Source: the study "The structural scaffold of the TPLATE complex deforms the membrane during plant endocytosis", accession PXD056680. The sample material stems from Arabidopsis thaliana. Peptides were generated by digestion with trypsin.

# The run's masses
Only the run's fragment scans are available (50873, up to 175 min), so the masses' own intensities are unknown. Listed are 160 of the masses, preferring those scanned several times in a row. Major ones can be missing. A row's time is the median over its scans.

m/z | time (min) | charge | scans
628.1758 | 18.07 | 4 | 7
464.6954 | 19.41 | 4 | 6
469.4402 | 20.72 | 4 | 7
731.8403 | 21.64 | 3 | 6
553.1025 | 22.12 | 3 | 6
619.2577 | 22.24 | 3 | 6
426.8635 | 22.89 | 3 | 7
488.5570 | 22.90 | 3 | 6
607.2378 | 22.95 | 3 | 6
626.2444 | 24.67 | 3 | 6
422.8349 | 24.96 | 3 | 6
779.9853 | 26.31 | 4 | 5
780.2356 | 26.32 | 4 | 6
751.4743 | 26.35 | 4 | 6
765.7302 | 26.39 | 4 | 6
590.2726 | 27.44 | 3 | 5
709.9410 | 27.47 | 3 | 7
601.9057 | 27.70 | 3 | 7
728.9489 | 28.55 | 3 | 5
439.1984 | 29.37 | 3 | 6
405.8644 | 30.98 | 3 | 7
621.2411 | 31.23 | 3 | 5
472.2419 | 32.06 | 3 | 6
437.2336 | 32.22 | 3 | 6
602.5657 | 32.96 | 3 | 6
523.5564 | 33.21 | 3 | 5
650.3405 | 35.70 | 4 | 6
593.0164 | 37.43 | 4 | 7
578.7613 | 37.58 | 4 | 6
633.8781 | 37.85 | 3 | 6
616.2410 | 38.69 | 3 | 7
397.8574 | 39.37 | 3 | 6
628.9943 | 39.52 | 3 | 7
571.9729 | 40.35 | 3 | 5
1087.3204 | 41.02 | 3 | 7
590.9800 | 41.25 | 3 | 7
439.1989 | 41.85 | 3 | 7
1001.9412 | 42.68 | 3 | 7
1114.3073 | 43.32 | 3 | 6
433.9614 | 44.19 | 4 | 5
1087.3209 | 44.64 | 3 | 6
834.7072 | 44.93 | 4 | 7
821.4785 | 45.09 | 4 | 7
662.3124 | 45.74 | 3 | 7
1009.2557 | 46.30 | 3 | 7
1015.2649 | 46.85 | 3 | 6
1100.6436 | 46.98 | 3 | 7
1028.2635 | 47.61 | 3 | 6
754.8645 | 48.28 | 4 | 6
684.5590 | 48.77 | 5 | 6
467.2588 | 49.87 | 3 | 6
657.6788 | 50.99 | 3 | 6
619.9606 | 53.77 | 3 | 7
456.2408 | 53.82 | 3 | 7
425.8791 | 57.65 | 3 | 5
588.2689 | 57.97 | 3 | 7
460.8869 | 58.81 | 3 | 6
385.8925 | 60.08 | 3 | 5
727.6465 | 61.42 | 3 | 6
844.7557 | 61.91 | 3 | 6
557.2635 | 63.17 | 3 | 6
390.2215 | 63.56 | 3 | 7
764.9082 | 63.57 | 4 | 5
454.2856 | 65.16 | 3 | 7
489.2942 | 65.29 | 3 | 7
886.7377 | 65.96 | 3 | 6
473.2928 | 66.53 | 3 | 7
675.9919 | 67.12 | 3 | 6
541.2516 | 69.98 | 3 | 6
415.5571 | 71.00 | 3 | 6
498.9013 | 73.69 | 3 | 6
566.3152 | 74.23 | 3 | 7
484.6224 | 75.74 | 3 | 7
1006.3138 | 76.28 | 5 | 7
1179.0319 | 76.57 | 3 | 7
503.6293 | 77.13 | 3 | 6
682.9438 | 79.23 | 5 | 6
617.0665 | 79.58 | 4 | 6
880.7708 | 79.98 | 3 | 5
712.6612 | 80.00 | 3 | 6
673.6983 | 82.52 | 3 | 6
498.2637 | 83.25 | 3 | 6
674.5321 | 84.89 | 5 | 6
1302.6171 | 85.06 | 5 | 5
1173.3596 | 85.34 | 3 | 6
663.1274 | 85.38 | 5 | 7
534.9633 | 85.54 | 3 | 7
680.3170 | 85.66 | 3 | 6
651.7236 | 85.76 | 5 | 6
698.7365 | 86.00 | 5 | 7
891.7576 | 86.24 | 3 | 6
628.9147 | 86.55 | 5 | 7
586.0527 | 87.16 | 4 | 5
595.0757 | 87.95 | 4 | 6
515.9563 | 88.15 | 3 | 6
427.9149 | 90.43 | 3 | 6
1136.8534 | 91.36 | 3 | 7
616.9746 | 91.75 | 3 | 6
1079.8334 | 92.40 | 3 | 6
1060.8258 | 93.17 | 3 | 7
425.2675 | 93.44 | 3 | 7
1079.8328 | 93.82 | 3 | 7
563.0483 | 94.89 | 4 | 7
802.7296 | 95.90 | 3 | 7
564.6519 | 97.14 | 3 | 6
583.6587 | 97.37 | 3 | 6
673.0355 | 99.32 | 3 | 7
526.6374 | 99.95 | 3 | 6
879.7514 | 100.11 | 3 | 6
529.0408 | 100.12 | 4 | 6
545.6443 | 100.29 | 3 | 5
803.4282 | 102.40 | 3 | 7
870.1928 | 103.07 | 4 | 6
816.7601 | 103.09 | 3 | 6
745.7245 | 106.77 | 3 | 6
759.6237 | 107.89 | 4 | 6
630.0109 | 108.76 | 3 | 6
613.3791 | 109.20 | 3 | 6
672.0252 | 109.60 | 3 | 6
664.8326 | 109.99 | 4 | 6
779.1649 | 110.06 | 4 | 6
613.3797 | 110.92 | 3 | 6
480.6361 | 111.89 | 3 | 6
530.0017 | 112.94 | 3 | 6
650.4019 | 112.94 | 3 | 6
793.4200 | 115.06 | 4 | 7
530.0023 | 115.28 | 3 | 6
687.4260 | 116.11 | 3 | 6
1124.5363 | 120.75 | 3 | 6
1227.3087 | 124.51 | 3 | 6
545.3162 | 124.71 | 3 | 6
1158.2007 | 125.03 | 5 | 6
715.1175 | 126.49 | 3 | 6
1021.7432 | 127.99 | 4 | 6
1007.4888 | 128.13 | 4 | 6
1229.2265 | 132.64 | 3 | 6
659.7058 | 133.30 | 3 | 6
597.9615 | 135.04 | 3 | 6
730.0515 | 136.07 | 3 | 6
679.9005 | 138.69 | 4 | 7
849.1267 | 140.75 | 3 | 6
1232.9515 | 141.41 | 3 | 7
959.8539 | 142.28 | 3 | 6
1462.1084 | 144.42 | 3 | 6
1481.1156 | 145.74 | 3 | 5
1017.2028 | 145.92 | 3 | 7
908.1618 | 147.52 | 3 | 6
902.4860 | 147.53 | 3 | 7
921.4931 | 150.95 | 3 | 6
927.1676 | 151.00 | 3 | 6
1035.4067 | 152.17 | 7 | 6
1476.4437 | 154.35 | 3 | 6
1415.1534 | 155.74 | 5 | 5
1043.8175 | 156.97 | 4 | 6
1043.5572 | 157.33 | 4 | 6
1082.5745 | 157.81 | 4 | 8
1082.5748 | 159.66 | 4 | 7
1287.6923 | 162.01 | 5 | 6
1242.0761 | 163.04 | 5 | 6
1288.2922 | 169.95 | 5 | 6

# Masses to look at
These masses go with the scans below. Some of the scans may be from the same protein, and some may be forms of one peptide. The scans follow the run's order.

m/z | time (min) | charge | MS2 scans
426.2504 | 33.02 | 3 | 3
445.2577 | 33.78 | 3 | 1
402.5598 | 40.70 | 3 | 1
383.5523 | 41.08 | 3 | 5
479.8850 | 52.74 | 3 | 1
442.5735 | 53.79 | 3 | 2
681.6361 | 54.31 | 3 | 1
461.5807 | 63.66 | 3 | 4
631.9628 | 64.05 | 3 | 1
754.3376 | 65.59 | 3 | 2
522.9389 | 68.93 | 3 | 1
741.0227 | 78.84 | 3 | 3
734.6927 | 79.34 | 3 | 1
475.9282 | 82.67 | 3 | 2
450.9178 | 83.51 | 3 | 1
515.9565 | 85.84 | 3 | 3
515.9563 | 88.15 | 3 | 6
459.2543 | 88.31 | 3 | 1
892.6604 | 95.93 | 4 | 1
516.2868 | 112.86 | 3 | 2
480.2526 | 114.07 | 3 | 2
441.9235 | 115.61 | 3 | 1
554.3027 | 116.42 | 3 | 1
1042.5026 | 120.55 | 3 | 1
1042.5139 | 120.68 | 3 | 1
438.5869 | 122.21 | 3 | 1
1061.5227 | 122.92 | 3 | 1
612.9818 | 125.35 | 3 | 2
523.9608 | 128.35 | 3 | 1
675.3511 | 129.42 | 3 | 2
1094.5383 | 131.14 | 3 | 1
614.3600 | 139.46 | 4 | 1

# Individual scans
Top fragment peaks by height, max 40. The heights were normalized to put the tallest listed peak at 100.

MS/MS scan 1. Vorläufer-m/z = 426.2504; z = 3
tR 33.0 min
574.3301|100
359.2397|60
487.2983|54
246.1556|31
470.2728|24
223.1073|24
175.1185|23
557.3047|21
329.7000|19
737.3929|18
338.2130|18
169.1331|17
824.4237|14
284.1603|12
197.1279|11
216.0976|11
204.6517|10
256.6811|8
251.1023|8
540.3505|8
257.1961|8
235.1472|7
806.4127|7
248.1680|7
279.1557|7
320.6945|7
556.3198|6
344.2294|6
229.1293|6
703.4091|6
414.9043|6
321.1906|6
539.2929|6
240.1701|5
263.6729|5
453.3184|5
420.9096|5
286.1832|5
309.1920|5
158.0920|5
Assignment: KKPVSYSQLAR (confidence 0.99)
Labelled peaks: 574.3301 y5, 359.2397 y3, 487.2983 y4, 246.1556 y2, 470.2728 y4-NH3, 223.1073 int(SY-CO), 175.1185 y1, 557.3047 y5-NH3, 737.3929 y6, 169.1331 int(PV-CO), 824.4237 y7, 284.1603 int(PVS), 197.1279 int(PV), 216.0976 int(SQ), 251.1023 int(SY), 540.3505 b5, 257.1961 b2, 806.4127 y7-H2O, 279.1557 y5-NH3^2+, 556.3198 y5-H2O, 229.1293 y2-NH3, 703.4091 b6, 240.1701 b2-NH3, 453.3184 b4, 158.0920 y1-NH3

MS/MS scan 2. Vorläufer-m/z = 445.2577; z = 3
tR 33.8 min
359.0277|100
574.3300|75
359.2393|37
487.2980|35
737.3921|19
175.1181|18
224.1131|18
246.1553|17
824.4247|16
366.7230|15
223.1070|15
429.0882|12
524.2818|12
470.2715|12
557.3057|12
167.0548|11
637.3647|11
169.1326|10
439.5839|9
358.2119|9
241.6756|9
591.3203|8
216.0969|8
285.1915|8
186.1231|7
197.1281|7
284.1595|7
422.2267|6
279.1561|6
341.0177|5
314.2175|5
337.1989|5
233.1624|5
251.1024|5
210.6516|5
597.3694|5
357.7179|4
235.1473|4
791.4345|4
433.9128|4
Against scan 1, the neutral mass is about 57.02 Da heavier. Recurring here: that scan's y1, y2, y3, y4, y5, y6 and y7. Moved by the same mass: scan 1's b2 to 314.2175, b5 to 597.3694.
Assignment: (+57.02)-KKPVSYSQLAR (confidence 0.85); or other (confidence 0.15)
Labelled peaks: 574.3300 y5, 359.2393 y3, 487.2980 y4, 737.3921 y6, 175.1181 y1, 246.1553 y2, 824.4247 y7, 223.1070 int(SY-CO), 470.2715 y4-NH3, 557.3057 y5-NH3, 169.1326 int(PV-CO), 439.5839 precursor-NH3^3+, 216.0969 int(SQ), 186.1231 b1, 197.1281 int(PV), 284.1595 int(PVS), 279.1561 y5-NH3^2+, 314.2175 b2, 251.1024 int(SY), 597.3694 b5

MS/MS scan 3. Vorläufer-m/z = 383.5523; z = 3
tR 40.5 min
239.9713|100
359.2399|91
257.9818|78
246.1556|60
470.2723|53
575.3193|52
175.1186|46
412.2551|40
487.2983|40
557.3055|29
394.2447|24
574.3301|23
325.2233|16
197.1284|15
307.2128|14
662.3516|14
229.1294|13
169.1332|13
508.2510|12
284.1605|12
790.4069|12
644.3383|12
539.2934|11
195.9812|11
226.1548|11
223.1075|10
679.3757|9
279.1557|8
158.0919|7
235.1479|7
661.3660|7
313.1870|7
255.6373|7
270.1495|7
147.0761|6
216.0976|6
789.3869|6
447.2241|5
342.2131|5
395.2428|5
Against scan 1, this peptide measures about 128.09 Da lighter. Shared peaks include that scan's y1, y2, y3, y4 and y5. Shifted by that mass: scan 1's b4 to 325.2233 (b3 here), b5 to 412.2551 (b4 here), b6 to 575.3193 (b5 here).
Assignment: KPVSYSQLAR (confidence 0.99)
Labelled peaks: 359.2399 y3, 246.1556 y2, 470.2723 y4-NH3, 575.3193 b5, 175.1186 y1, 412.2551 b4, 487.2983 y4, 557.3055 b5-H2O, 394.2447 b4-H2O, 574.3301 y5, 325.2233 b3, 197.1284 int(PV), 307.2128 b3-H2O, 662.3516 b6, 229.1294 y2-NH3, 169.1332 int(PV-CO), 284.1605 int(PVS), 790.4069 b7, 644.3383 b6-H2O, 226.1548 b2, 279.1557 b5-H2O^2+, 158.0919 y1-NH3, 313.1870 int(QLA), 216.0976 int(SQ), 447.2241 int(PVSY), 342.2131 y3-NH3

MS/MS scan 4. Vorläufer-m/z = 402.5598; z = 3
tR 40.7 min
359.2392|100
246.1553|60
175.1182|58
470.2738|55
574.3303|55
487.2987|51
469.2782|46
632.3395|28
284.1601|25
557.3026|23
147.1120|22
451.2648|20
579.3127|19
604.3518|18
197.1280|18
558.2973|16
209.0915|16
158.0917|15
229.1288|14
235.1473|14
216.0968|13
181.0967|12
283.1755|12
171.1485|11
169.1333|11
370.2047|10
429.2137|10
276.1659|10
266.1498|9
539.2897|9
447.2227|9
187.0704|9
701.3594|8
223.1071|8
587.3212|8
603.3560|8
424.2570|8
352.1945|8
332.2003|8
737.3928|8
Against scan 3, the neutral mass is about 57.02 Da heavier. Shared peaks include scan 3's y1, y2, y3, y4 and y5. Shifted by that mass: scan 3's b2 to 283.1755, b4 to 469.2782, b5 to 632.3395.
Assignment: (+57.02)-KPVSYSQLAR (confidence 0.60); or other (confidence 0.40)
Labelled peaks: 359.2392 y3, 246.1553 y2, 175.1182 y1, 470.2738 y4-NH3, 574.3303 y5, 487.2987 y4, 469.2782 b4, 632.3395 b5, 284.1601 int(PVS), 557.3026 y5-NH3, 451.2648 b4-H2O, 197.1280 int(PV), 158.0917 y1-NH3, 229.1288 y2-NH3, 216.0968 int(SQ), 283.1755 b2, 169.1333 int(PV-CO), 266.1498 b2-NH3, 447.2227 int(PVSY), 701.3594 b6-H2O, 737.3928 y6

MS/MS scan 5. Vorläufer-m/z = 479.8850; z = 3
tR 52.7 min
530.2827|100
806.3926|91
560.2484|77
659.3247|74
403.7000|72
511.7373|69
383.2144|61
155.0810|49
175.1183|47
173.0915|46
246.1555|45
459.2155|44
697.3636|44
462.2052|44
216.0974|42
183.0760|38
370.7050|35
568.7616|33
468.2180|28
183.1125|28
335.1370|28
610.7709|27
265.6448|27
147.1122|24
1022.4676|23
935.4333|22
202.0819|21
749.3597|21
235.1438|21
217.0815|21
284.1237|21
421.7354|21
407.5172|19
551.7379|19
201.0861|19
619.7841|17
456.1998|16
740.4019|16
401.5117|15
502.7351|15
Assignment: EATNSEFEFHAR (confidence 0.99)
Labelled peaks: 530.2827 y4, 806.3926 y6, 560.2484 y9-NH3^2+, 659.3247 y5, 403.7000 y6^2+, 511.7373 y8^2+, 383.2144 y3, 175.1183 y1, 173.0915 a2, 246.1555 y2, 459.2155 y7-H2O^2+, 216.0974 int(TN), 183.0760 b2-H2O, 568.7616 y9^2+, 468.2180 y7^2+, 610.7709 y10-NH3^2+, 265.6448 y4^2+, 1022.4676 y8, 935.4333 y7, 202.0819 int(NS), 217.0815 int(SE), 284.1237 b3-H2O, 201.0861 b2, 502.7351 y8-H2O^2+

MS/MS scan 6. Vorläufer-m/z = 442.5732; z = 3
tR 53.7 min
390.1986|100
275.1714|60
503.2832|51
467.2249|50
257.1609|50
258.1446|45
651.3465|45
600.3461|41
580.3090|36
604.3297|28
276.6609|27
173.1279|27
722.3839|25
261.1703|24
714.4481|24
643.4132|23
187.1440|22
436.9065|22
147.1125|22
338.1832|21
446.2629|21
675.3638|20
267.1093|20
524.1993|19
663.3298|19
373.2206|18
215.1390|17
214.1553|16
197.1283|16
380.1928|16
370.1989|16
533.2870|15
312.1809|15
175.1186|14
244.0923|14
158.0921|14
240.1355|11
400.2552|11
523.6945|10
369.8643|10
Assignment: SIHELAATLDQK (confidence 0.99)
Labelled peaks: 390.1986 y3, 275.1714 y2, 503.2832 y4, 467.2249 b4, 257.1609 y2-H2O, 258.1446 y2-NH3, 651.3465 b6, 580.3090 b5, 604.3297 y5, 173.1279 a2, 722.3839 b7, 187.1440 int(TL-CO), 147.1125 y1, 338.1832 b3, 675.3638 y6, 267.1093 int(HE), 215.1390 int(TL), 197.1283 int(TL-H2O), 380.1928 int(IHE), 244.0923 int(DQ)

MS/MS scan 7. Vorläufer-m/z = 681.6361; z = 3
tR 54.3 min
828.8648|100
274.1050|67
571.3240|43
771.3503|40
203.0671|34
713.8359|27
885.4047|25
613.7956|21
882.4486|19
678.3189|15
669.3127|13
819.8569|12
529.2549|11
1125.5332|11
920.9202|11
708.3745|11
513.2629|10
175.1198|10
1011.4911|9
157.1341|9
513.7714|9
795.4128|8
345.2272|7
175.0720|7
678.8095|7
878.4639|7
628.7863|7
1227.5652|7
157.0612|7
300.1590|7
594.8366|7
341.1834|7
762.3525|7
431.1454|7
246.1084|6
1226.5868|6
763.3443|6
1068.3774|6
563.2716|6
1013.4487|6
Assignment: SDALDDAETNESSHPEGIR (confidence 0.99)
Labelled peaks: 828.8648 y15^2+, 274.1050 b3, 571.3240 y5, 771.3503 y14^2+, 203.0671 b2, 713.8359 y13^2+, 885.4047 y16^2+, 613.7956 y11^2+, 882.4486 y8, 678.3189 y12^2+, 669.3127 y12-H2O^2+, 819.8569 y15-H2O^2+, 1125.5332 y10, 920.9202 y17^2+, 175.1198 y1, 1011.4911 y9, 795.4128 y7, 345.2272 y3, 175.0720 a2, 300.1590 int(DAL), 762.3525 y14-H2O^2+, 431.1454 int(DDAE), 246.1084 a3, 1226.5868 y11, 563.2716 y10^2+

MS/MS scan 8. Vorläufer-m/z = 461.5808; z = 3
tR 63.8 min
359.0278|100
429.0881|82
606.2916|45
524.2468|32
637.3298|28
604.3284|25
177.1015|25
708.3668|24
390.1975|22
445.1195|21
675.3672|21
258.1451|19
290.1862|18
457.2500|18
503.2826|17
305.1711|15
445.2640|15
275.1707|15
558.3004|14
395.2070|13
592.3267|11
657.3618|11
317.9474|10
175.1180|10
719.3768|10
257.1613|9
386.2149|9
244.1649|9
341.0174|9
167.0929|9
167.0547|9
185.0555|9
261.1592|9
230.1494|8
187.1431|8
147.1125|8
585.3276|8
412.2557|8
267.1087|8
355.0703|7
Relative to scan 6, the neutral mass is about 57.02 Da heavier. The peaks in common include that scan's y1, y2, y3, y4, y5 and y6. Shifted by that mass: that scan's b3 to 395.2070, b4 to 524.2468, b5 to 637.3298, b6 to 708.3668.
Assignment: SIH(+57.02)ELAATLDQK (confidence 0.60); or (+57.02)-SIHELAATLDQK (confidence 0.10); or other (confidence 0.30)
Localization is not certain.
Labelled peaks (top candidate): 524.2468 b4, 637.3298 b5, 604.3284 y5, 708.3668 b6, 390.1975 y3, 675.3672 y6, 258.1451 y2-NH3, 503.2826 y4, 275.1707 y2, 395.2070 b3, 657.3618 y6-H2O, 257.1613 y2-H2O, 147.1125 y1

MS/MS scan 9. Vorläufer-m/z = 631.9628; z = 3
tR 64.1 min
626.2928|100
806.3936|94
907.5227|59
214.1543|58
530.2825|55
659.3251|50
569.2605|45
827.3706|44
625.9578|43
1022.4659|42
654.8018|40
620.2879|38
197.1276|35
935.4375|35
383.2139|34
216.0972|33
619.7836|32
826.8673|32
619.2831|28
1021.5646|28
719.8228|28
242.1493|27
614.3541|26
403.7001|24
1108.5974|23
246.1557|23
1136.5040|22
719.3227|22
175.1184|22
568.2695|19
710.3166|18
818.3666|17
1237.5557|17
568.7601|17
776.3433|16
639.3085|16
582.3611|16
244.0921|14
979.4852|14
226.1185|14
Against scan 5, this peptide measures about 456.23 Da heavier. Shared peaks include that scan's y3, y4, y5, y6, y6^2+, y7, y8 and y9^2+.
Assignment: QLTNEATNSEFEFHAR (confidence 0.99)
Labelled peaks: 806.3936 y6, 214.1543 a2, 530.2825 y4, 659.3251 y5, 569.2605 b5-NH3, 827.3706 y14^2+ isotope, 625.9578 precursor-H2O^3+, 1022.4659 y8, 654.8018 y11^2+, 620.2879 y10^2+ 2nd isotope, 935.4375 y7, 383.2139 y3, 216.0972 int(TN), 619.7836 y10^2+ isotope, 826.8673 y14^2+, 619.2831 y10^2+, 719.8228 y12^2+ isotope, 242.1493 b2, 403.7001 y6^2+, 246.1557 y2, 1136.5040 y9, 719.3227 y12^2+, 175.1184 y1, 568.2695 b5-H2O, 710.3166 y12-H2O^2+, 1237.5557 y10, 568.7601 y9^2+, 776.3433 y13^2+, 639.3085 b6-H2O, 244.0921 int(NE)

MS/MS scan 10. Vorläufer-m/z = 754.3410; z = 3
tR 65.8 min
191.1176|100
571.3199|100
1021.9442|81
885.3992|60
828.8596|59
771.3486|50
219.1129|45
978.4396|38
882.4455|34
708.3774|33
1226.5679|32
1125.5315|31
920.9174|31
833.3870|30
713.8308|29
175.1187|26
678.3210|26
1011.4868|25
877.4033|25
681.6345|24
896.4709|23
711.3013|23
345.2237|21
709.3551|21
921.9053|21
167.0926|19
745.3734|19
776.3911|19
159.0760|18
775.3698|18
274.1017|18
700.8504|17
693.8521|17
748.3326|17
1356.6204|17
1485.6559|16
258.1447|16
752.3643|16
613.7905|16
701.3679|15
Against scan 7, this peptide measures about 218.11 Da heavier. Shared peaks include that scan's y11, y11^2+, y12^2+, y13^2+, y14^2+, y15^2+, y16^2+ and y17^2+.
Assignment: AFSDALDDAETNESSHPEGIR (confidence 0.90)
Labelled peaks: 191.1176 a2, 571.3199 y5, 1021.9442 y19^2+, 885.3992 y16^2+, 828.8596 y15^2+, 771.3486 y14^2+, 219.1129 b2, 978.4396 y18^2+, 882.4455 y8, 708.3774 y6, 1226.5679 y11, 1125.5315 y10, 920.9174 y17^2+, 713.8308 y13^2+, 175.1187 y1, 678.3210 y12^2+, 1011.4868 y9, 681.6345 y19^3+, 345.2237 y3, 274.1017 int(SDA), 748.3326 precursor-H2O^3+, 613.7905 y11^2+

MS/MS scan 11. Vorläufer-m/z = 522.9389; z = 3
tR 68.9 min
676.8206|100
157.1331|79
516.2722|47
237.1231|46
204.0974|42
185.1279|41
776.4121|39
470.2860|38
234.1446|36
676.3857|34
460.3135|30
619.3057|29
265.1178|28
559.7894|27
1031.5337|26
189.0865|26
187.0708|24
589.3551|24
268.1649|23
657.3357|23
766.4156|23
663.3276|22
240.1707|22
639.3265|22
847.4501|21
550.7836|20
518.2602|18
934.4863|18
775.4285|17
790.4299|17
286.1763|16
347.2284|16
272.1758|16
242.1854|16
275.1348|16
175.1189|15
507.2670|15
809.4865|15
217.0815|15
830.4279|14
Assignment: ALTYSPSGNSELLSK (confidence 0.99)
Labelled peaks: 157.1331 a2, 516.2722 y10^2+, 237.1231 int(TY-CO), 185.1279 b2, 234.1446 y2, 676.3857 y6, 460.3135 y4, 265.1178 int(TY), 559.7894 y11^2+, 1031.5337 y10, 189.0865 int(SE-CO), 589.3551 y5, 268.1649 b3-H2O, 847.4501 y8, 550.7836 y11-H2O^2+, 518.2602 b5-H2O, 934.4863 y9, 790.4299 y7, 286.1763 b3, 347.2284 y3, 507.2670 y10-H2O^2+, 217.0815 int(SE), 830.4279 y8-NH3

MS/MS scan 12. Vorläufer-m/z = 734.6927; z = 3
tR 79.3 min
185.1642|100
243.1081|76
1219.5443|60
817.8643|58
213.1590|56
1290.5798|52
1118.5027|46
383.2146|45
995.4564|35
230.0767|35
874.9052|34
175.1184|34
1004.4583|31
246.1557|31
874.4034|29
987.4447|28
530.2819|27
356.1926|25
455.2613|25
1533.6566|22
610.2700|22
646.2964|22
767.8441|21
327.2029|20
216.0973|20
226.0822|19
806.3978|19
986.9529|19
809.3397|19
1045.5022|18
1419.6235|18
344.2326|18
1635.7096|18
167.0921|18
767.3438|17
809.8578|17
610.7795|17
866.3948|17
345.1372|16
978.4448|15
Relative to scan 9, this peptide measures about 308.19 Da heavier. Recurring here: that scan's y1, y2, y3, y4 and y6.
Assignment: IVNQLTNEATNS(-18.01)EFEFHAR (confidence 0.50); or IVNQLTNEATNSE(-18.01)FEFHAR (confidence 0.35)
Localization is not certain.
Labelled peaks (top candidate): 185.1642 a2, 243.1081 int(NQ), 1219.5443 y10, 817.8643 y14^2+, 213.1590 b2, 1290.5798 y11, 1118.5027 y9, 383.2146 y3, 995.4564 y17^2+, 874.9052 y15^2+ isotope, 175.1184 y1, 1004.4583 y8, 246.1557 y2, 874.4034 y15^2+, 530.2819 y4, 356.1926 int(NQL), 455.2613 b4, 1533.6566 y13, 610.2700 y10^2+, 767.8441 y13^2+ isotope, 327.2029 b3, 216.0973 int(TN), 806.3978 y6, 986.9529 y17-NH3^2+, 809.3397 y14-NH3^2+, 1419.6235 y12, 767.3438 y13^2+, 345.1372 int(TNE)

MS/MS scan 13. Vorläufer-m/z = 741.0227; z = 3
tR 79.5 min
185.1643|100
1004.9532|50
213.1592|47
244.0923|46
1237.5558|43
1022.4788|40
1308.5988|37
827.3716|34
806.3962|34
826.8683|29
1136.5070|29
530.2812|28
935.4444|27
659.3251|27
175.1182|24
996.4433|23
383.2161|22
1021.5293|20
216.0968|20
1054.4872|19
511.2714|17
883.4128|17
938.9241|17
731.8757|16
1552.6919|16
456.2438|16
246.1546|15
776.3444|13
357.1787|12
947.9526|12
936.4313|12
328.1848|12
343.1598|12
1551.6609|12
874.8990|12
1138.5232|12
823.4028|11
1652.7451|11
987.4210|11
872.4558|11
Compared with scan 9, this peptide measures about 327.18 Da heavier. Shared peaks include scan 9's y5, y6, y7, y8, y9, y10, y13^2+ and y14^2+.
Assignment: IVN(+0.98)QLTNEATNSEFEFHAR (confidence 0.98)
Labelled peaks: 185.1643 a2, 1004.9532 y17^2+, 213.1592 b2, 244.0923 int(N(+0.98)Q), 1237.5558 y10, 1022.4788 y8, 1308.5988 y11, 827.3716 y14^2+ isotope, 806.3962 y6, 826.8683 y14^2+, 1136.5070 y9, 530.2812 y4, 935.4444 y7, 659.3251 y5, 175.1182 y1, 996.4433 y17-NH3^2+, 383.2161 y3, 216.0968 int(TN), 1054.4872 y18^2+, 883.4128 y15^2+, 938.9241 y16-NH3^2+, 456.2438 b4, 246.1546 y2, 776.3444 y13^2+, 357.1787 int(N(+0.98)QL), 328.1848 b3, 343.1598 int(VN(+0.98)Q), 1551.6609 y13, 874.8990 y15-NH3^2+, 1652.7451 y14

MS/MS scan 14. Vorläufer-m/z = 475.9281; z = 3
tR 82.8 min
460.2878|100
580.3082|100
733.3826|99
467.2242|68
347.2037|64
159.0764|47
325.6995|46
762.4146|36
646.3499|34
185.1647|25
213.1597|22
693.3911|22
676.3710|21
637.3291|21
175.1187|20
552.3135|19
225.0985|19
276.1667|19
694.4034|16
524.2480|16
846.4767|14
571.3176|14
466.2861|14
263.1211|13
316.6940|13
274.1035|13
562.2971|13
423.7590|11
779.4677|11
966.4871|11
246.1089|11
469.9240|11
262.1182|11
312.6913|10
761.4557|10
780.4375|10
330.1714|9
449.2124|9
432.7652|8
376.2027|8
Assignment: HSLEILSE(+57.02)LATR (confidence 0.90)
Labelled peaks: 460.2878 y4, 580.3082 b5, 733.3826 y6, 467.2242 b4, 347.2037 y3, 762.4146 b7-H2O, 646.3499 y5, 693.3911 b6, 175.1187 y1, 552.3135 a5, 225.0985 b2, 276.1667 y2, 274.1035 int(SE(+57.02)), 562.2971 b5-H2O, 966.4871 b8, 246.1089 int(SE(+57.02)-CO), 469.9240 precursor-H2O^3+, 449.2124 b4-H2O

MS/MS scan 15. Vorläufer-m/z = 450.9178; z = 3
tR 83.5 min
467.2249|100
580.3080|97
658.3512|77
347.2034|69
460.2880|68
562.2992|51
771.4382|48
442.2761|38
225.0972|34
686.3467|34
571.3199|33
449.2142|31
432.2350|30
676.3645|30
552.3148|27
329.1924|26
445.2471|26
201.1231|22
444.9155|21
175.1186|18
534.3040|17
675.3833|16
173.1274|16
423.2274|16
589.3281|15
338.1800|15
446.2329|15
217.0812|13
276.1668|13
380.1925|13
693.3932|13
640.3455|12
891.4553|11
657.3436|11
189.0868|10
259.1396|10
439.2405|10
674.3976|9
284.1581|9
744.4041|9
Relative to scan 14, the neutral mass is about 75.03 Da lighter. The peaks in common include scan 14's b2, b4, b5, b6, y1, y2, y3 and y4. Moved by the same mass: that scan's b8 to 891.4553, y6 to 658.3512.
Assignment: HSLEILS(-18.01)ELATR (confidence 0.90)
Labelled peaks: 467.2249 b4, 580.3080 b5, 658.3512 y6, 347.2034 y3, 460.2880 y4, 562.2992 b5-H2O, 771.4382 y7, 442.2761 y4-H2O, 225.0972 b2, 571.3199 y5-H2O, 449.2142 b4-H2O, 552.3148 a5, 329.1924 y3-H2O, 445.2471 precursor-H2O^3+ isotope, 201.1231 int(SL), 444.9155 precursor-H2O^3+, 175.1186 y1, 675.3833 b6-H2O, 173.1274 int(SL-CO), 589.3281 y5, 338.1800 b3, 446.2329 b8^2+, 276.1668 y2, 693.3932 b6, 640.3455 y6-H2O, 891.4553 b8, 259.1396 y2-NH3, 744.4041 b7-H2O

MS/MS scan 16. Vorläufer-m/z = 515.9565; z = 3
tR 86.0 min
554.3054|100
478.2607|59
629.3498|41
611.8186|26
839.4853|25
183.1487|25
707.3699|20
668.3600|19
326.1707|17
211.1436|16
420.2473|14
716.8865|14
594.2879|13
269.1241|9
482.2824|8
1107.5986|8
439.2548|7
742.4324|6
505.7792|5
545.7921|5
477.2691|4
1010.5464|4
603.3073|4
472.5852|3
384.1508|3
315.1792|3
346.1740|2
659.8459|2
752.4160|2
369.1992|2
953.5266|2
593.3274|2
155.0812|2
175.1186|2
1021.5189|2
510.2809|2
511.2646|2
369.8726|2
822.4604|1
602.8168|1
Assignment: LPLDPGNPLFLH(+57.02)R (confidence 0.90)
Labelled peaks: 554.3054 y9^2+, 478.2607 y12^3+, 629.3498 y4, 611.8186 y10^2+, 839.4853 y6, 183.1487 a2, 707.3699 b7, 668.3600 y11^2+, 326.1707 int(PLD), 211.1436 b2, 420.2473 y6^2+, 716.8865 y12^2+, 594.2879 int(PLDPGN), 269.1241 int(PGN), 482.2824 y3, 1107.5986 y9, 439.2548 b4, 742.4324 y5, 505.7792 y8^2+, 545.7921 y9-NH3^2+, 477.2691 y7^2+, 1010.5464 y8, 603.3073 y10-NH3^2+, 384.1508 int(DPGN), 315.1792 y4^2+, 659.8459 y11-NH3^2+, 369.1992 y2, 953.5266 y7, 593.3274 b6, 155.0812 int(PG), 175.1186 y1, 510.2809 precursor-NH3^3+, 822.4604 y6-NH3, 602.8168 y10-H2O^2+

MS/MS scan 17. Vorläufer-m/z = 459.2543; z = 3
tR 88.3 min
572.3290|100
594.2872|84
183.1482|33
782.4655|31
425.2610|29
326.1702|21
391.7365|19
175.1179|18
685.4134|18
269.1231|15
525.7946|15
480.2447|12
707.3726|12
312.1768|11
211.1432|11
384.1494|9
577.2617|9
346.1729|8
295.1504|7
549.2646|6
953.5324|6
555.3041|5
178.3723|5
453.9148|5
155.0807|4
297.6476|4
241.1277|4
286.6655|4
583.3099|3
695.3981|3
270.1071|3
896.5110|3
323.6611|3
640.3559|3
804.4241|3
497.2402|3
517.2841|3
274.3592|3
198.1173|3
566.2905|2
Relative to scan 16, the neutral mass is about 170.11 Da lighter. Shared peaks include scan 16's y1. Moved by the same mass, divided by the ion's charge: that scan's y3 to 312.1768 (y2 here), y5 to 572.3290 (y4 here), y11^2+ to 583.3099 (y10^2+ here).
Assignment: PLDPGNPLFLHR (confidence 0.99)
Labelled peaks: 572.3290 y4, 594.2872 b6, 183.1482 a2, 782.4655 y6, 425.2610 y3, 326.1702 b3, 391.7365 y6^2+, 175.1179 y1, 685.4134 y5, 269.1231 int(PGN), 525.7946 y9^2+, 480.2447 b5, 312.1768 y2, 211.1432 b2, 384.1494 int(DPGN), 577.2617 b6-NH3, 295.1504 y2-NH3, 953.5324 y8, 555.3041 y4-NH3, 155.0807 int(PG), 286.6655 y4^2+, 583.3099 y10^2+, 270.1071 int(DPG), 896.5110 y7, 804.4241 b8, 517.2841 y9-NH3^2+, 566.2905 a6

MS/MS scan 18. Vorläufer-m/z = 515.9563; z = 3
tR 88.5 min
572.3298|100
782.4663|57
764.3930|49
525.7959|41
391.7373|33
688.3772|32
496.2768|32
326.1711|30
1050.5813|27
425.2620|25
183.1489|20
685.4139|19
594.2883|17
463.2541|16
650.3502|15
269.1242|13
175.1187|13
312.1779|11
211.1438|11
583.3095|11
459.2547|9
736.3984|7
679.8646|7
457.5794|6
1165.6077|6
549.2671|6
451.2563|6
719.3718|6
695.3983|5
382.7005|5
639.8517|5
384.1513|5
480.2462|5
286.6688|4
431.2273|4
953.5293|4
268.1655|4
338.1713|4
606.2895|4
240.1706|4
Relative to scan 17, this peptide measures about 170.11 Da heavier. The peaks in common include that scan's y4, y4^2+, y5, y6, y6^2+, y8, y9^2+ and y10^2+. Shifted by that mass: scan 17's b3 to 496.2768 (b4 here), b5 to 650.3502 (b6 here), b6 to 764.3930 (b7 here).
Assignment: (+57.02)-LPLDPGNPLFLHR (confidence 0.90)
Labelled peaks: 572.3298 y4, 782.4663 y6, 764.3930 b7, 525.7959 y9^2+, 391.7373 y6^2+, 688.3772 y12^2+, 496.2768 b4, 326.1711 int(PLD), 1050.5813 y9, 425.2620 y3, 183.1489 int(PL-CO), 685.4139 y5, 594.2883 int(PLDPGN), 650.3502 b6, 269.1242 int(PGN), 175.1187 y1, 312.1779 y2, 211.1438 int(PL), 583.3095 y10^2+, 459.2547 y12^3+, 736.3984 a7, 679.8646 y12-NH3^2+, 1165.6077 y10, 639.8517 y11^2+, 384.1513 int(DPGN), 480.2462 int(PLDPG), 286.6688 y4^2+, 953.5293 y8, 268.1655 b2, 240.1706 a2

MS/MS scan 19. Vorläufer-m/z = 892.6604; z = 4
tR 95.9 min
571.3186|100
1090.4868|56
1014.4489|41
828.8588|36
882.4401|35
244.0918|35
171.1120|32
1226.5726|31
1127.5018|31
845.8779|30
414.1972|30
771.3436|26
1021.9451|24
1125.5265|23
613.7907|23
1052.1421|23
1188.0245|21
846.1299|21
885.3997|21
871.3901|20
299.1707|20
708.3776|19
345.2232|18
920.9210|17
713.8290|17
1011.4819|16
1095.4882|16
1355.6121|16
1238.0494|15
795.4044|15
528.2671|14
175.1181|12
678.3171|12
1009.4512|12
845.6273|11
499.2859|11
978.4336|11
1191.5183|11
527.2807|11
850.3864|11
Compared with scan 10, the neutral mass is about 1306.61 Da heavier. The peaks in common include scan 10's y11^2+, y12^2+, y13^2+, y15^2+, y16^2+, y17^2+, y18^2+ and y19^2+.
Assignment: GLQDIDESVHVNAFSDALDDAETNESSHPEGIR (confidence 0.99)
Labelled peaks: 571.3186 y5, 1090.4868 y30^3+, 1014.4489 y28^3+, 828.8588 y15^2+, 882.4401 y8, 244.0918 int(QD), 171.1120 b2, 1226.5726 y11, 414.1972 b4, 771.3436 b7, 1021.9451 y19^2+, 1125.5265 y10, 613.7907 y11^2+, 1052.1421 y29^3+, 1188.0245 y22^2+, 885.3997 y16^2+, 299.1707 b3, 708.3776 y6, 345.2232 y3, 920.9210 y17^2+, 713.8290 y13^2+, 1011.4819 y9, 1095.4882 y20^2+, 1355.6121 y12, 795.4044 y7, 175.1181 y1, 678.3171 y12^2+, 499.2859 a5, 978.4336 y18^2+, 527.2807 b5

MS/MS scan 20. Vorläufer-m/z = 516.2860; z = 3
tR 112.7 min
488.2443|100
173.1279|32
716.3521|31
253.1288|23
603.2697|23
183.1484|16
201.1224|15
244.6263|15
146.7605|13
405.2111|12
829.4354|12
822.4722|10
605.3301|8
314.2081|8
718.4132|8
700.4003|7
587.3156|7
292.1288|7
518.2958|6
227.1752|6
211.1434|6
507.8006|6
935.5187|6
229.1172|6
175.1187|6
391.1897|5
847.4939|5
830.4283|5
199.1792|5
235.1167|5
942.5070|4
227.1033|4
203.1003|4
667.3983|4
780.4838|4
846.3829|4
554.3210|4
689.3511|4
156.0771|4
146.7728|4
Assignment: SILYQLLLDPSER (confidence 0.99)
Labelled peaks: 488.2443 y4, 173.1279 a2, 716.3521 y6, 603.2697 y5, 201.1224 b2, 244.6263 y4^2+, 405.2111 int(LYQ), 829.4354 y7, 605.3301 b5, 314.2081 b3, 718.4132 b6, 700.4003 b6-H2O, 587.3156 b5-H2O, 292.1288 int(YQ), 518.2958 int(ILYQ), 227.1752 int(IL), 229.1172 int(LD), 175.1187 y1, 391.1897 y3, 199.1792 int(IL-CO), 942.5070 y8

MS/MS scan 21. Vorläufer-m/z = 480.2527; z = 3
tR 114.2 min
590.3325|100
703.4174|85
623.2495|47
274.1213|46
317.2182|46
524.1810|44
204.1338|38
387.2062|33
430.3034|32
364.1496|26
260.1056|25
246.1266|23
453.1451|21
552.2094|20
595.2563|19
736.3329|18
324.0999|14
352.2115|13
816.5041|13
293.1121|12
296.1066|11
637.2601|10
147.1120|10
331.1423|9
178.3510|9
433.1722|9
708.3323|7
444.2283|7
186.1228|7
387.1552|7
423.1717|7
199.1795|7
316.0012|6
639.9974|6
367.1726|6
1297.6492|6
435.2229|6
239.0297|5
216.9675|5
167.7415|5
Assignment: VC(+57.02)YEAILC(+57.02)ILGK (confidence 0.99)
Labelled peaks: 590.3325 y5, 703.4174 y6, 623.2495 b5, 274.1213 int(LC(+57.02)), 317.2182 y3, 524.1810 int(C(+57.02)YEA), 204.1338 y2, 387.2062 int(ILC(+57.02)), 430.3034 y4, 364.1496 int(YEA), 260.1056 b2, 246.1266 int(LC(+57.02)-CO), 453.1451 int(C(+57.02)YE), 552.2094 b4, 595.2563 a5, 736.3329 b6, 324.0999 int(C(+57.02)Y), 352.2115 y6^2+, 816.5041 y7, 293.1121 int(YE), 296.1066 int(C(+57.02)Y-CO), 147.1120 y1, 444.2283 int(C(+57.02)ILG), 186.1228 y2-H2O, 423.1717 b3

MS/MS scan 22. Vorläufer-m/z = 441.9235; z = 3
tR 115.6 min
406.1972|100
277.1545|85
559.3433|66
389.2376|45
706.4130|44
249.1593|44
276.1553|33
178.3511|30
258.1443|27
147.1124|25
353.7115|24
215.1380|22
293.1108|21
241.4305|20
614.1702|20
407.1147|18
Assignment: LYEIVFGILEK (confidence 0.99)
Labelled peaks: 406.1972 b3, 277.1545 b2, 559.3433 y5, 389.2376 y3, 706.4130 y6, 249.1593 a2, 276.1553 y2, 258.1443 y2-H2O, 147.1124 y1, 353.7115 y6^2+, 293.1108 int(YE)

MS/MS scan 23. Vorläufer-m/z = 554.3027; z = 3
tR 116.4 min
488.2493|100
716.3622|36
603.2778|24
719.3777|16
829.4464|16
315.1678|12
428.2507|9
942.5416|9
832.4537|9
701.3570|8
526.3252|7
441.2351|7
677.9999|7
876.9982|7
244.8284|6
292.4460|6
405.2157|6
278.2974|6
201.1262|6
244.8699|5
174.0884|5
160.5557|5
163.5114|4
Compared with scan 20, this peptide measures about 114.05 Da heavier. Shared peaks include that scan's y4, y5, y6 and y7. Shifted by that mass: that scan's b2 to 315.1678 (b3 here), b3 to 428.2507 (b4 here), b5 to 719.3777 (b6 here), b6 to 832.4537 (b7 here).
Assignment: NSILYQLLLDPSER (confidence 0.99)
Labelled peaks: 488.2493 y4, 716.3622 y6, 603.2778 y5, 719.3777 b6, 829.4464 y7, 315.1678 b3, 428.2507 b4, 832.4537 b7, 405.2157 int(LYQ), 201.1262 int(SI), 174.0884 a2

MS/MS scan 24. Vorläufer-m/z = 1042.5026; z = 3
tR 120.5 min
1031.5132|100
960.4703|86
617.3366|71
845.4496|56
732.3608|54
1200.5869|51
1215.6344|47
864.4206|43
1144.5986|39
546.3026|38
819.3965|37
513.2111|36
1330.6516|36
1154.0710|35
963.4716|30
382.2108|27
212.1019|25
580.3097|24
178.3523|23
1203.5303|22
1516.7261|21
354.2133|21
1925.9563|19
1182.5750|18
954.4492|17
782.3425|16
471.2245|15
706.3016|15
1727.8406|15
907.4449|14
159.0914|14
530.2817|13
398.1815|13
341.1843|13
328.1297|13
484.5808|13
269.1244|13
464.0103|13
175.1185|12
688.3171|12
Assignment: ILSDTGMTPGGGIPTPNWDALADIDAGGGVTR (confidence 0.90)
Labelled peaks: 1031.5132 y11, 960.4703 y10, 617.3366 y7, 845.4496 y9, 732.3608 y8, 1200.5869 b13, 1215.6344 y13, 864.4206 y17^2+, 1144.5986 y12, 546.3026 y6, 819.3965 b8, 513.2111 int(PNWD), 1330.6516 y14, 1154.0710 y24^2+, 963.4716 y19^2+, 382.2108 int(PGGGI), 212.1019 int(PN), 1516.7261 y15, 1925.9563 y19, 1182.5750 b13-H2O, 954.4492 y19-H2O^2+, 1727.8406 y17, 159.0914 imm W, 530.2817 b5, 398.1815 int(PNW), 269.1244 int(PGGG), 175.1185 y1

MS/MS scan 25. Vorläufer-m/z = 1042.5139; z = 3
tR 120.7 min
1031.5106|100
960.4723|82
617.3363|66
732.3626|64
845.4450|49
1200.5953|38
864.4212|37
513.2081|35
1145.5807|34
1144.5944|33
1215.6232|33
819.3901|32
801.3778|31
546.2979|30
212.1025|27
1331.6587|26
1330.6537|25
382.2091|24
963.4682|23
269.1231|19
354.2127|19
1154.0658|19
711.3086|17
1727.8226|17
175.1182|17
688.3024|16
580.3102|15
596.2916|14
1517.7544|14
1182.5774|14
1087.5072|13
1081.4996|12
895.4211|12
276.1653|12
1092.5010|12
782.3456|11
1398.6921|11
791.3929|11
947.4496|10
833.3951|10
The same precursor as scan 24 and at about the same time. Shared peaks include that scan's y11, y12, y13, y14, y17, y17^2+, y19^2+ and y24^2+.
Assignment: ILSDTGMTPGGGIPTPNWDALADIDAGGGVTR (confidence 0.90)
Labelled peaks: 1031.5106 y11, 960.4723 y10, 617.3363 y7, 732.3626 y8, 845.4450 y9, 1200.5953 b13, 864.4212 y17^2+, 513.2081 int(PNWD), 1144.5944 y12, 1215.6232 y13, 819.3901 b8, 801.3778 b8-H2O, 546.2979 y6, 212.1025 int(PN), 1331.6587 y14 isotope, 1330.6537 y14, 382.2091 int(PGGGI), 963.4682 y19^2+, 269.1231 int(PGGG), 1154.0658 y24^2+, 711.3086 int(PTPNWD), 1727.8226 y17, 175.1182 y1, 1182.5774 b13-H2O, 1087.5072 b12, 276.1653 y2, 1398.6921 b15, 791.3929 a8

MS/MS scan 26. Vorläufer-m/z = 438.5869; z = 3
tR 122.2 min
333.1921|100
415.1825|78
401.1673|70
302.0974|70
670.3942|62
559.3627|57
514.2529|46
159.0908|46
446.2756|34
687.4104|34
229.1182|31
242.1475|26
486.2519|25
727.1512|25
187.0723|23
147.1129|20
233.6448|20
Assignment: IDADVLQLLWK (confidence 0.99)
Labelled peaks: 333.1921 y2, 415.1825 b4, 401.1673 int(DADV), 302.0974 int(DAD), 670.3942 y5-NH3, 559.3627 y4, 514.2529 b5, 159.0908 imm W, 446.2756 y3, 229.1182 b2, 187.0723 int(DA), 147.1129 y1

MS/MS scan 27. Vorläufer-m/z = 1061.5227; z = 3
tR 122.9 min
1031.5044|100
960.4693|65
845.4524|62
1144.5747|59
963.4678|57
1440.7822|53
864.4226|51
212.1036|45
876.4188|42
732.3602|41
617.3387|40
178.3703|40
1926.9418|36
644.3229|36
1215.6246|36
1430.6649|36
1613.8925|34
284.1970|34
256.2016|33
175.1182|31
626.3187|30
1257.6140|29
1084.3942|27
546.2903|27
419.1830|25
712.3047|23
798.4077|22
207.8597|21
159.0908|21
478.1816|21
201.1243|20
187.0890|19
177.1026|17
Assignment: (+57.02)-ILSDTGMTPGGGIPTPNWDALADIDAGGGVTR (confidence 0.40); or other (confidence 0.60)
Labelled peaks: 1031.5044 y11, 960.4693 y10, 845.4524 y9, 1144.5747 y12, 963.4678 y19^2+, 864.4226 y17^2+, 212.1036 int(PN), 876.4188 b8, 732.3602 y8, 617.3387 y7, 644.3229 b6, 1215.6246 y13, 284.1970 b2, 256.2016 a2, 175.1182 y1, 626.3187 b6-H2O, 1257.6140 b13, 546.2903 y6, 159.0908 imm W, 201.1243 int(LS)

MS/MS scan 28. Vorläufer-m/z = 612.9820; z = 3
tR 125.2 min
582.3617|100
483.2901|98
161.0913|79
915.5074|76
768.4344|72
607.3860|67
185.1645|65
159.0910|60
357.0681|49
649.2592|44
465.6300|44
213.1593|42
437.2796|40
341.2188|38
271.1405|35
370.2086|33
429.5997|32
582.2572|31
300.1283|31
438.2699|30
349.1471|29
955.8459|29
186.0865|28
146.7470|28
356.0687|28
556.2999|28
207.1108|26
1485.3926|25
Assignment: LVQAAVWFLGENANYAA (confidence 0.90)
Labelled peaks: 582.3617 b6, 483.2901 b5, 161.0913 y2, 915.5074 b8, 768.4344 b7, 185.1645 a2, 159.0910 imm W, 213.1593 b2, 341.2188 b3, 271.1405 int(QAA), 370.2086 int(VQAA), 300.1283 int(NAN), 349.1471 int(ANY), 186.0865 int(NA)

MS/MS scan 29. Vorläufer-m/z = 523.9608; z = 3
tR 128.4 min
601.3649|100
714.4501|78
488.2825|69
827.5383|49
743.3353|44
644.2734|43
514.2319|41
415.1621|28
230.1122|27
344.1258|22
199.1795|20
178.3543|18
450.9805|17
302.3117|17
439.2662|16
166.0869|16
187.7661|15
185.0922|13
Assignment: (+57.02)-ATPDMAVILLEIAR (confidence 0.35); or other (confidence 0.65)
Labelled peaks: 601.3649 y5, 714.4501 y6, 488.2825 y4, 827.5383 y7, 743.3353 b7, 644.2734 b6, 514.2319 int(PDMAV), 415.1621 int(PDMA), 230.1122 b2, 344.1258 int(PDM)

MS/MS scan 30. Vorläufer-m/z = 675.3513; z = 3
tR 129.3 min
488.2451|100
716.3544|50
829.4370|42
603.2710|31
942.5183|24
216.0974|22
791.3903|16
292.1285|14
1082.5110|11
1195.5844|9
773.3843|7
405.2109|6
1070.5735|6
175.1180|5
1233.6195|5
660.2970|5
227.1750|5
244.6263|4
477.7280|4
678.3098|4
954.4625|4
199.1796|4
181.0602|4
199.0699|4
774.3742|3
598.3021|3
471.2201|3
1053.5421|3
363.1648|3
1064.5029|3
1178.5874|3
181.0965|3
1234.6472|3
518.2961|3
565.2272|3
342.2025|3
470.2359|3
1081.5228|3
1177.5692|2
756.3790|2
Relative to scan 23, this peptide measures about 363.15 Da heavier. Shared peaks include scan 23's y4, y5, y6 and y7. Moved by the same mass: that scan's b3 to 678.3098 (b6 here), b4 to 791.3903 (b7 here), b6 to 1082.5110 (b9 here), b7 to 1195.5844 (b10 here).
Assignment: SQFN(+0.98)SILYQLLLDPSER (confidence 0.98)
Labelled peaks: 488.2451 y4, 716.3544 y6, 829.4370 y7, 603.2710 y5, 942.5183 y8, 216.0974 b2, 791.3903 b7, 292.1285 int(YQ), 1082.5110 b9, 1195.5844 b10, 773.3843 b7-H2O, 405.2109 int(LYQ), 1070.5735 y9, 175.1180 y1, 660.2970 b6-H2O, 227.1750 int(IL), 244.6263 y4^2+, 678.3098 b6, 954.4625 b8, 199.1796 int(IL-CO), 199.0699 b2-NH3, 471.2201 y4-NH3, 1053.5421 y9-NH3, 363.1648 b3, 1064.5029 b9-H2O, 518.2961 int(ILYQ), 565.2272 b5, 342.2025 int(LLD), 470.2359 y4-H2O

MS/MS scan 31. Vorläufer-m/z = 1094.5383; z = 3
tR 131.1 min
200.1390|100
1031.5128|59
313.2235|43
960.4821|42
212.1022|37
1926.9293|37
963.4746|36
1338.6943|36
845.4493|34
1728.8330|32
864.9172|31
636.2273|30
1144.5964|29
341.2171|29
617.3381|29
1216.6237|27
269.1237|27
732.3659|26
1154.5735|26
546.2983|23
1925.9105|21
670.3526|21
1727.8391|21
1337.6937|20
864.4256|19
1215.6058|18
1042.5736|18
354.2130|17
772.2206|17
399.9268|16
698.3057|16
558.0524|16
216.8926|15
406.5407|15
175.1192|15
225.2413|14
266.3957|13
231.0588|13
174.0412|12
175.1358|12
Against scan 25, this peptide measures about 156.07 Da heavier. The peaks in common include that scan's y8, y9, y10, y11, y12, y17, y17^2+ and y19^2+.
Assignment: RILSDTGMTPGGGIPTPNWDALADIDAGGGVTR (confidence 0.90)
Labelled peaks: 1031.5128 y11, 960.4821 y10, 212.1022 int(PGG), 963.4746 y19^2+, 1338.6943 b14-H2O, 845.4493 y9, 1728.8330 y17 isotope, 1144.5964 y12, 617.3381 y7, 269.1237 int(PGGG), 732.3659 y8, 546.2983 y6, 1727.8391 y17, 864.4256 y17^2+, 175.1192 y1

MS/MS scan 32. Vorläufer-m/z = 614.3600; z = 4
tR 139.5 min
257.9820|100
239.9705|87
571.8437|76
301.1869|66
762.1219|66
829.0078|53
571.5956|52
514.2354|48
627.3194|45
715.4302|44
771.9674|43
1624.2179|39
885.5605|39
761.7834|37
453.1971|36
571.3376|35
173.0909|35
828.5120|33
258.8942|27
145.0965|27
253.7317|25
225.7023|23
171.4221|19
Assignment: ATPDMAVILLEIARIFATKVPGK (confidence 0.60); or other (confidence 0.40)
Labelled peaks: 301.1869 y3, 829.0078 y15^2+ isotope, 514.2354 int(PDMAV), 627.3194 int(PDMAVI), 715.4302 y13^2+, 771.9674 y14^2+, 571.3376 y21^4+, 173.0909 b2, 828.5120 y15^2+, 145.0965 a2

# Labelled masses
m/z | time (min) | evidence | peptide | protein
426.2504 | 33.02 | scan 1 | KKPVSYSQLAR | SH3 domain-containing protein (A0A178VS05)
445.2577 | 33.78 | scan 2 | (+57.02)-KKPVSYSQLAR | SH3 domain-containing protein (A0A178VS05)
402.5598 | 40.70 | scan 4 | (+57.02)-KPVSYSQLAR (uncertain) | SH3 domain-containing protein (A0A178VS05), if the peptide is right
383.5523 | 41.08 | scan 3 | KPVSYSQLAR | SH3 domain-containing protein (A0A178VS05)
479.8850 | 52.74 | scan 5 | EATNSEFEFHAR | SH3 domain-containing protein (A0A178VS05)
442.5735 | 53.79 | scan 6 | SIHELAATLDQK | SH3 domain-containing protein (A0A178VS05)
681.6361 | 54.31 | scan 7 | SDALDDAETNESSHPEGIR | SH3 domain-containing protein (A0A178VS05)
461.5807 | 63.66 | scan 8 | SIH(+57.02)ELAATLDQK (uncertain) | SH3 domain-containing protein (A0A178VS05), if the peptide is right
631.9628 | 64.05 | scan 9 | QLTNEATNSEFEFHAR | SH3 domain-containing protein (A0A178VS05)
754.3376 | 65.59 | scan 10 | AFSDALDDAETNESSHPEGIR | SH3 domain-containing protein (A0A178VS05)
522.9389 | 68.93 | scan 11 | ALTYSPSGNSELLSK | SH3 domain-containing protein (A0A178VS05)
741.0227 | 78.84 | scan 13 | IVN(+0.98)QLTNEATNSEFEFHAR | SH3 domain-containing protein (A0A178VS05)
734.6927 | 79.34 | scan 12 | IVNQLTNEATNS(-18.01)EFEFHAR (site uncertain) | SH3 domain-containing protein (A0A178VS05)
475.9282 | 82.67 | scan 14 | HSLEILSE(+57.02)LATR | SH3 domain-containing protein (A0A178VS05)
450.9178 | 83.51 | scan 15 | HSLEILS(-18.01)ELATR | SH3 domain-containing protein (A0A178VS05)
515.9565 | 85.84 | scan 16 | LPLDPGNPLFLH(+57.02)R | SH3 domain-containing protein (A0A178VS05)
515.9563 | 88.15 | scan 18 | (+57.02)-LPLDPGNPLFLHR | SH3 domain-containing protein (A0A178VS05)
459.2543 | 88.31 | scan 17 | PLDPGNPLFLHR | SH3 domain-containing protein (A0A178VS05)
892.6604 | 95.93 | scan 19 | GLQDIDESVHVNAFSDALDDAETNESSHPEGIR | SH3 domain-containing protein (A0A178VS05)
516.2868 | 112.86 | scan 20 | SILYQLLLDPSER | SH3 domain-containing protein (A0A178VS05)
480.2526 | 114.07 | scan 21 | VC(+57.02)YEAILC(+57.02)ILGK | SH3 domain-containing protein (A0A178VS05)
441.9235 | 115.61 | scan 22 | LYEIVFGILEK | SH3 domain-containing protein (A0A178VS05)
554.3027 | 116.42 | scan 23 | NSILYQLLLDPSER | SH3 domain-containing protein (A0A178VS05)
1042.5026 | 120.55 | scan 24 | ILSDTGMTPGGGIPTPNWDALADIDAGGGVTR | SH3 domain-containing protein (A0A178VS05)
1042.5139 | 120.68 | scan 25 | ILSDTGMTPGGGIPTPNWDALADIDAGGGVTR | SH3 domain-containing protein (A0A178VS05)
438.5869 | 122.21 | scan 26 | IDADVLQLLWK | SH3 domain-containing protein (A0A178VS05)
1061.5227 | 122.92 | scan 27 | (+57.02)-ILSDTGMTPGGGIPTPNWDALADIDAGGGVTR (only a guess) | SH3 domain-containing protein (A0A178VS05), if the peptide is right
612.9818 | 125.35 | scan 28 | LVQAAVWFLGENANYAA | SH3 domain-containing protein (A0A178VS05)
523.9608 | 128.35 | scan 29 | (+57.02)-ATPDMAVILLEIAR (only a guess) | SH3 domain-containing protein (A0A178VS05), if the peptide is right
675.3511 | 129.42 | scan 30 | SQFN(+0.98)SILYQLLLDPSER | SH3 domain-containing protein (A0A178VS05)
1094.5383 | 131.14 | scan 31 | RILSDTGMTPGGGIPTPNWDALADIDAGGGVTR | SH3 domain-containing protein (A0A178VS05)
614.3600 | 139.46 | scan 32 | ATPDMAVILLEIARIFATKVPGK (uncertain) | SH3 domain-containing protein (A0A178VS05), if the peptide is right

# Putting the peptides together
- Scans 1, 2, 3, 5, 6, 7, 9, 10, 11, 12, 13, 14, 15, 16, 17, 18, 19, 20, 21, 22, 23, 24, 25, 26, 28, 30 and 31: 22 peptides of SH3 domain-containing protein (AXX17_At2g06100, A0A178VS05). These scans cover residues 98-120, 170-202, 209-227, 234-259, 298-310, 325-336, 391-419, 505-537, 649-659 and 714-730 of its 1196 residues. Scans 4, 8, 27, 29 and 32 may belong here too.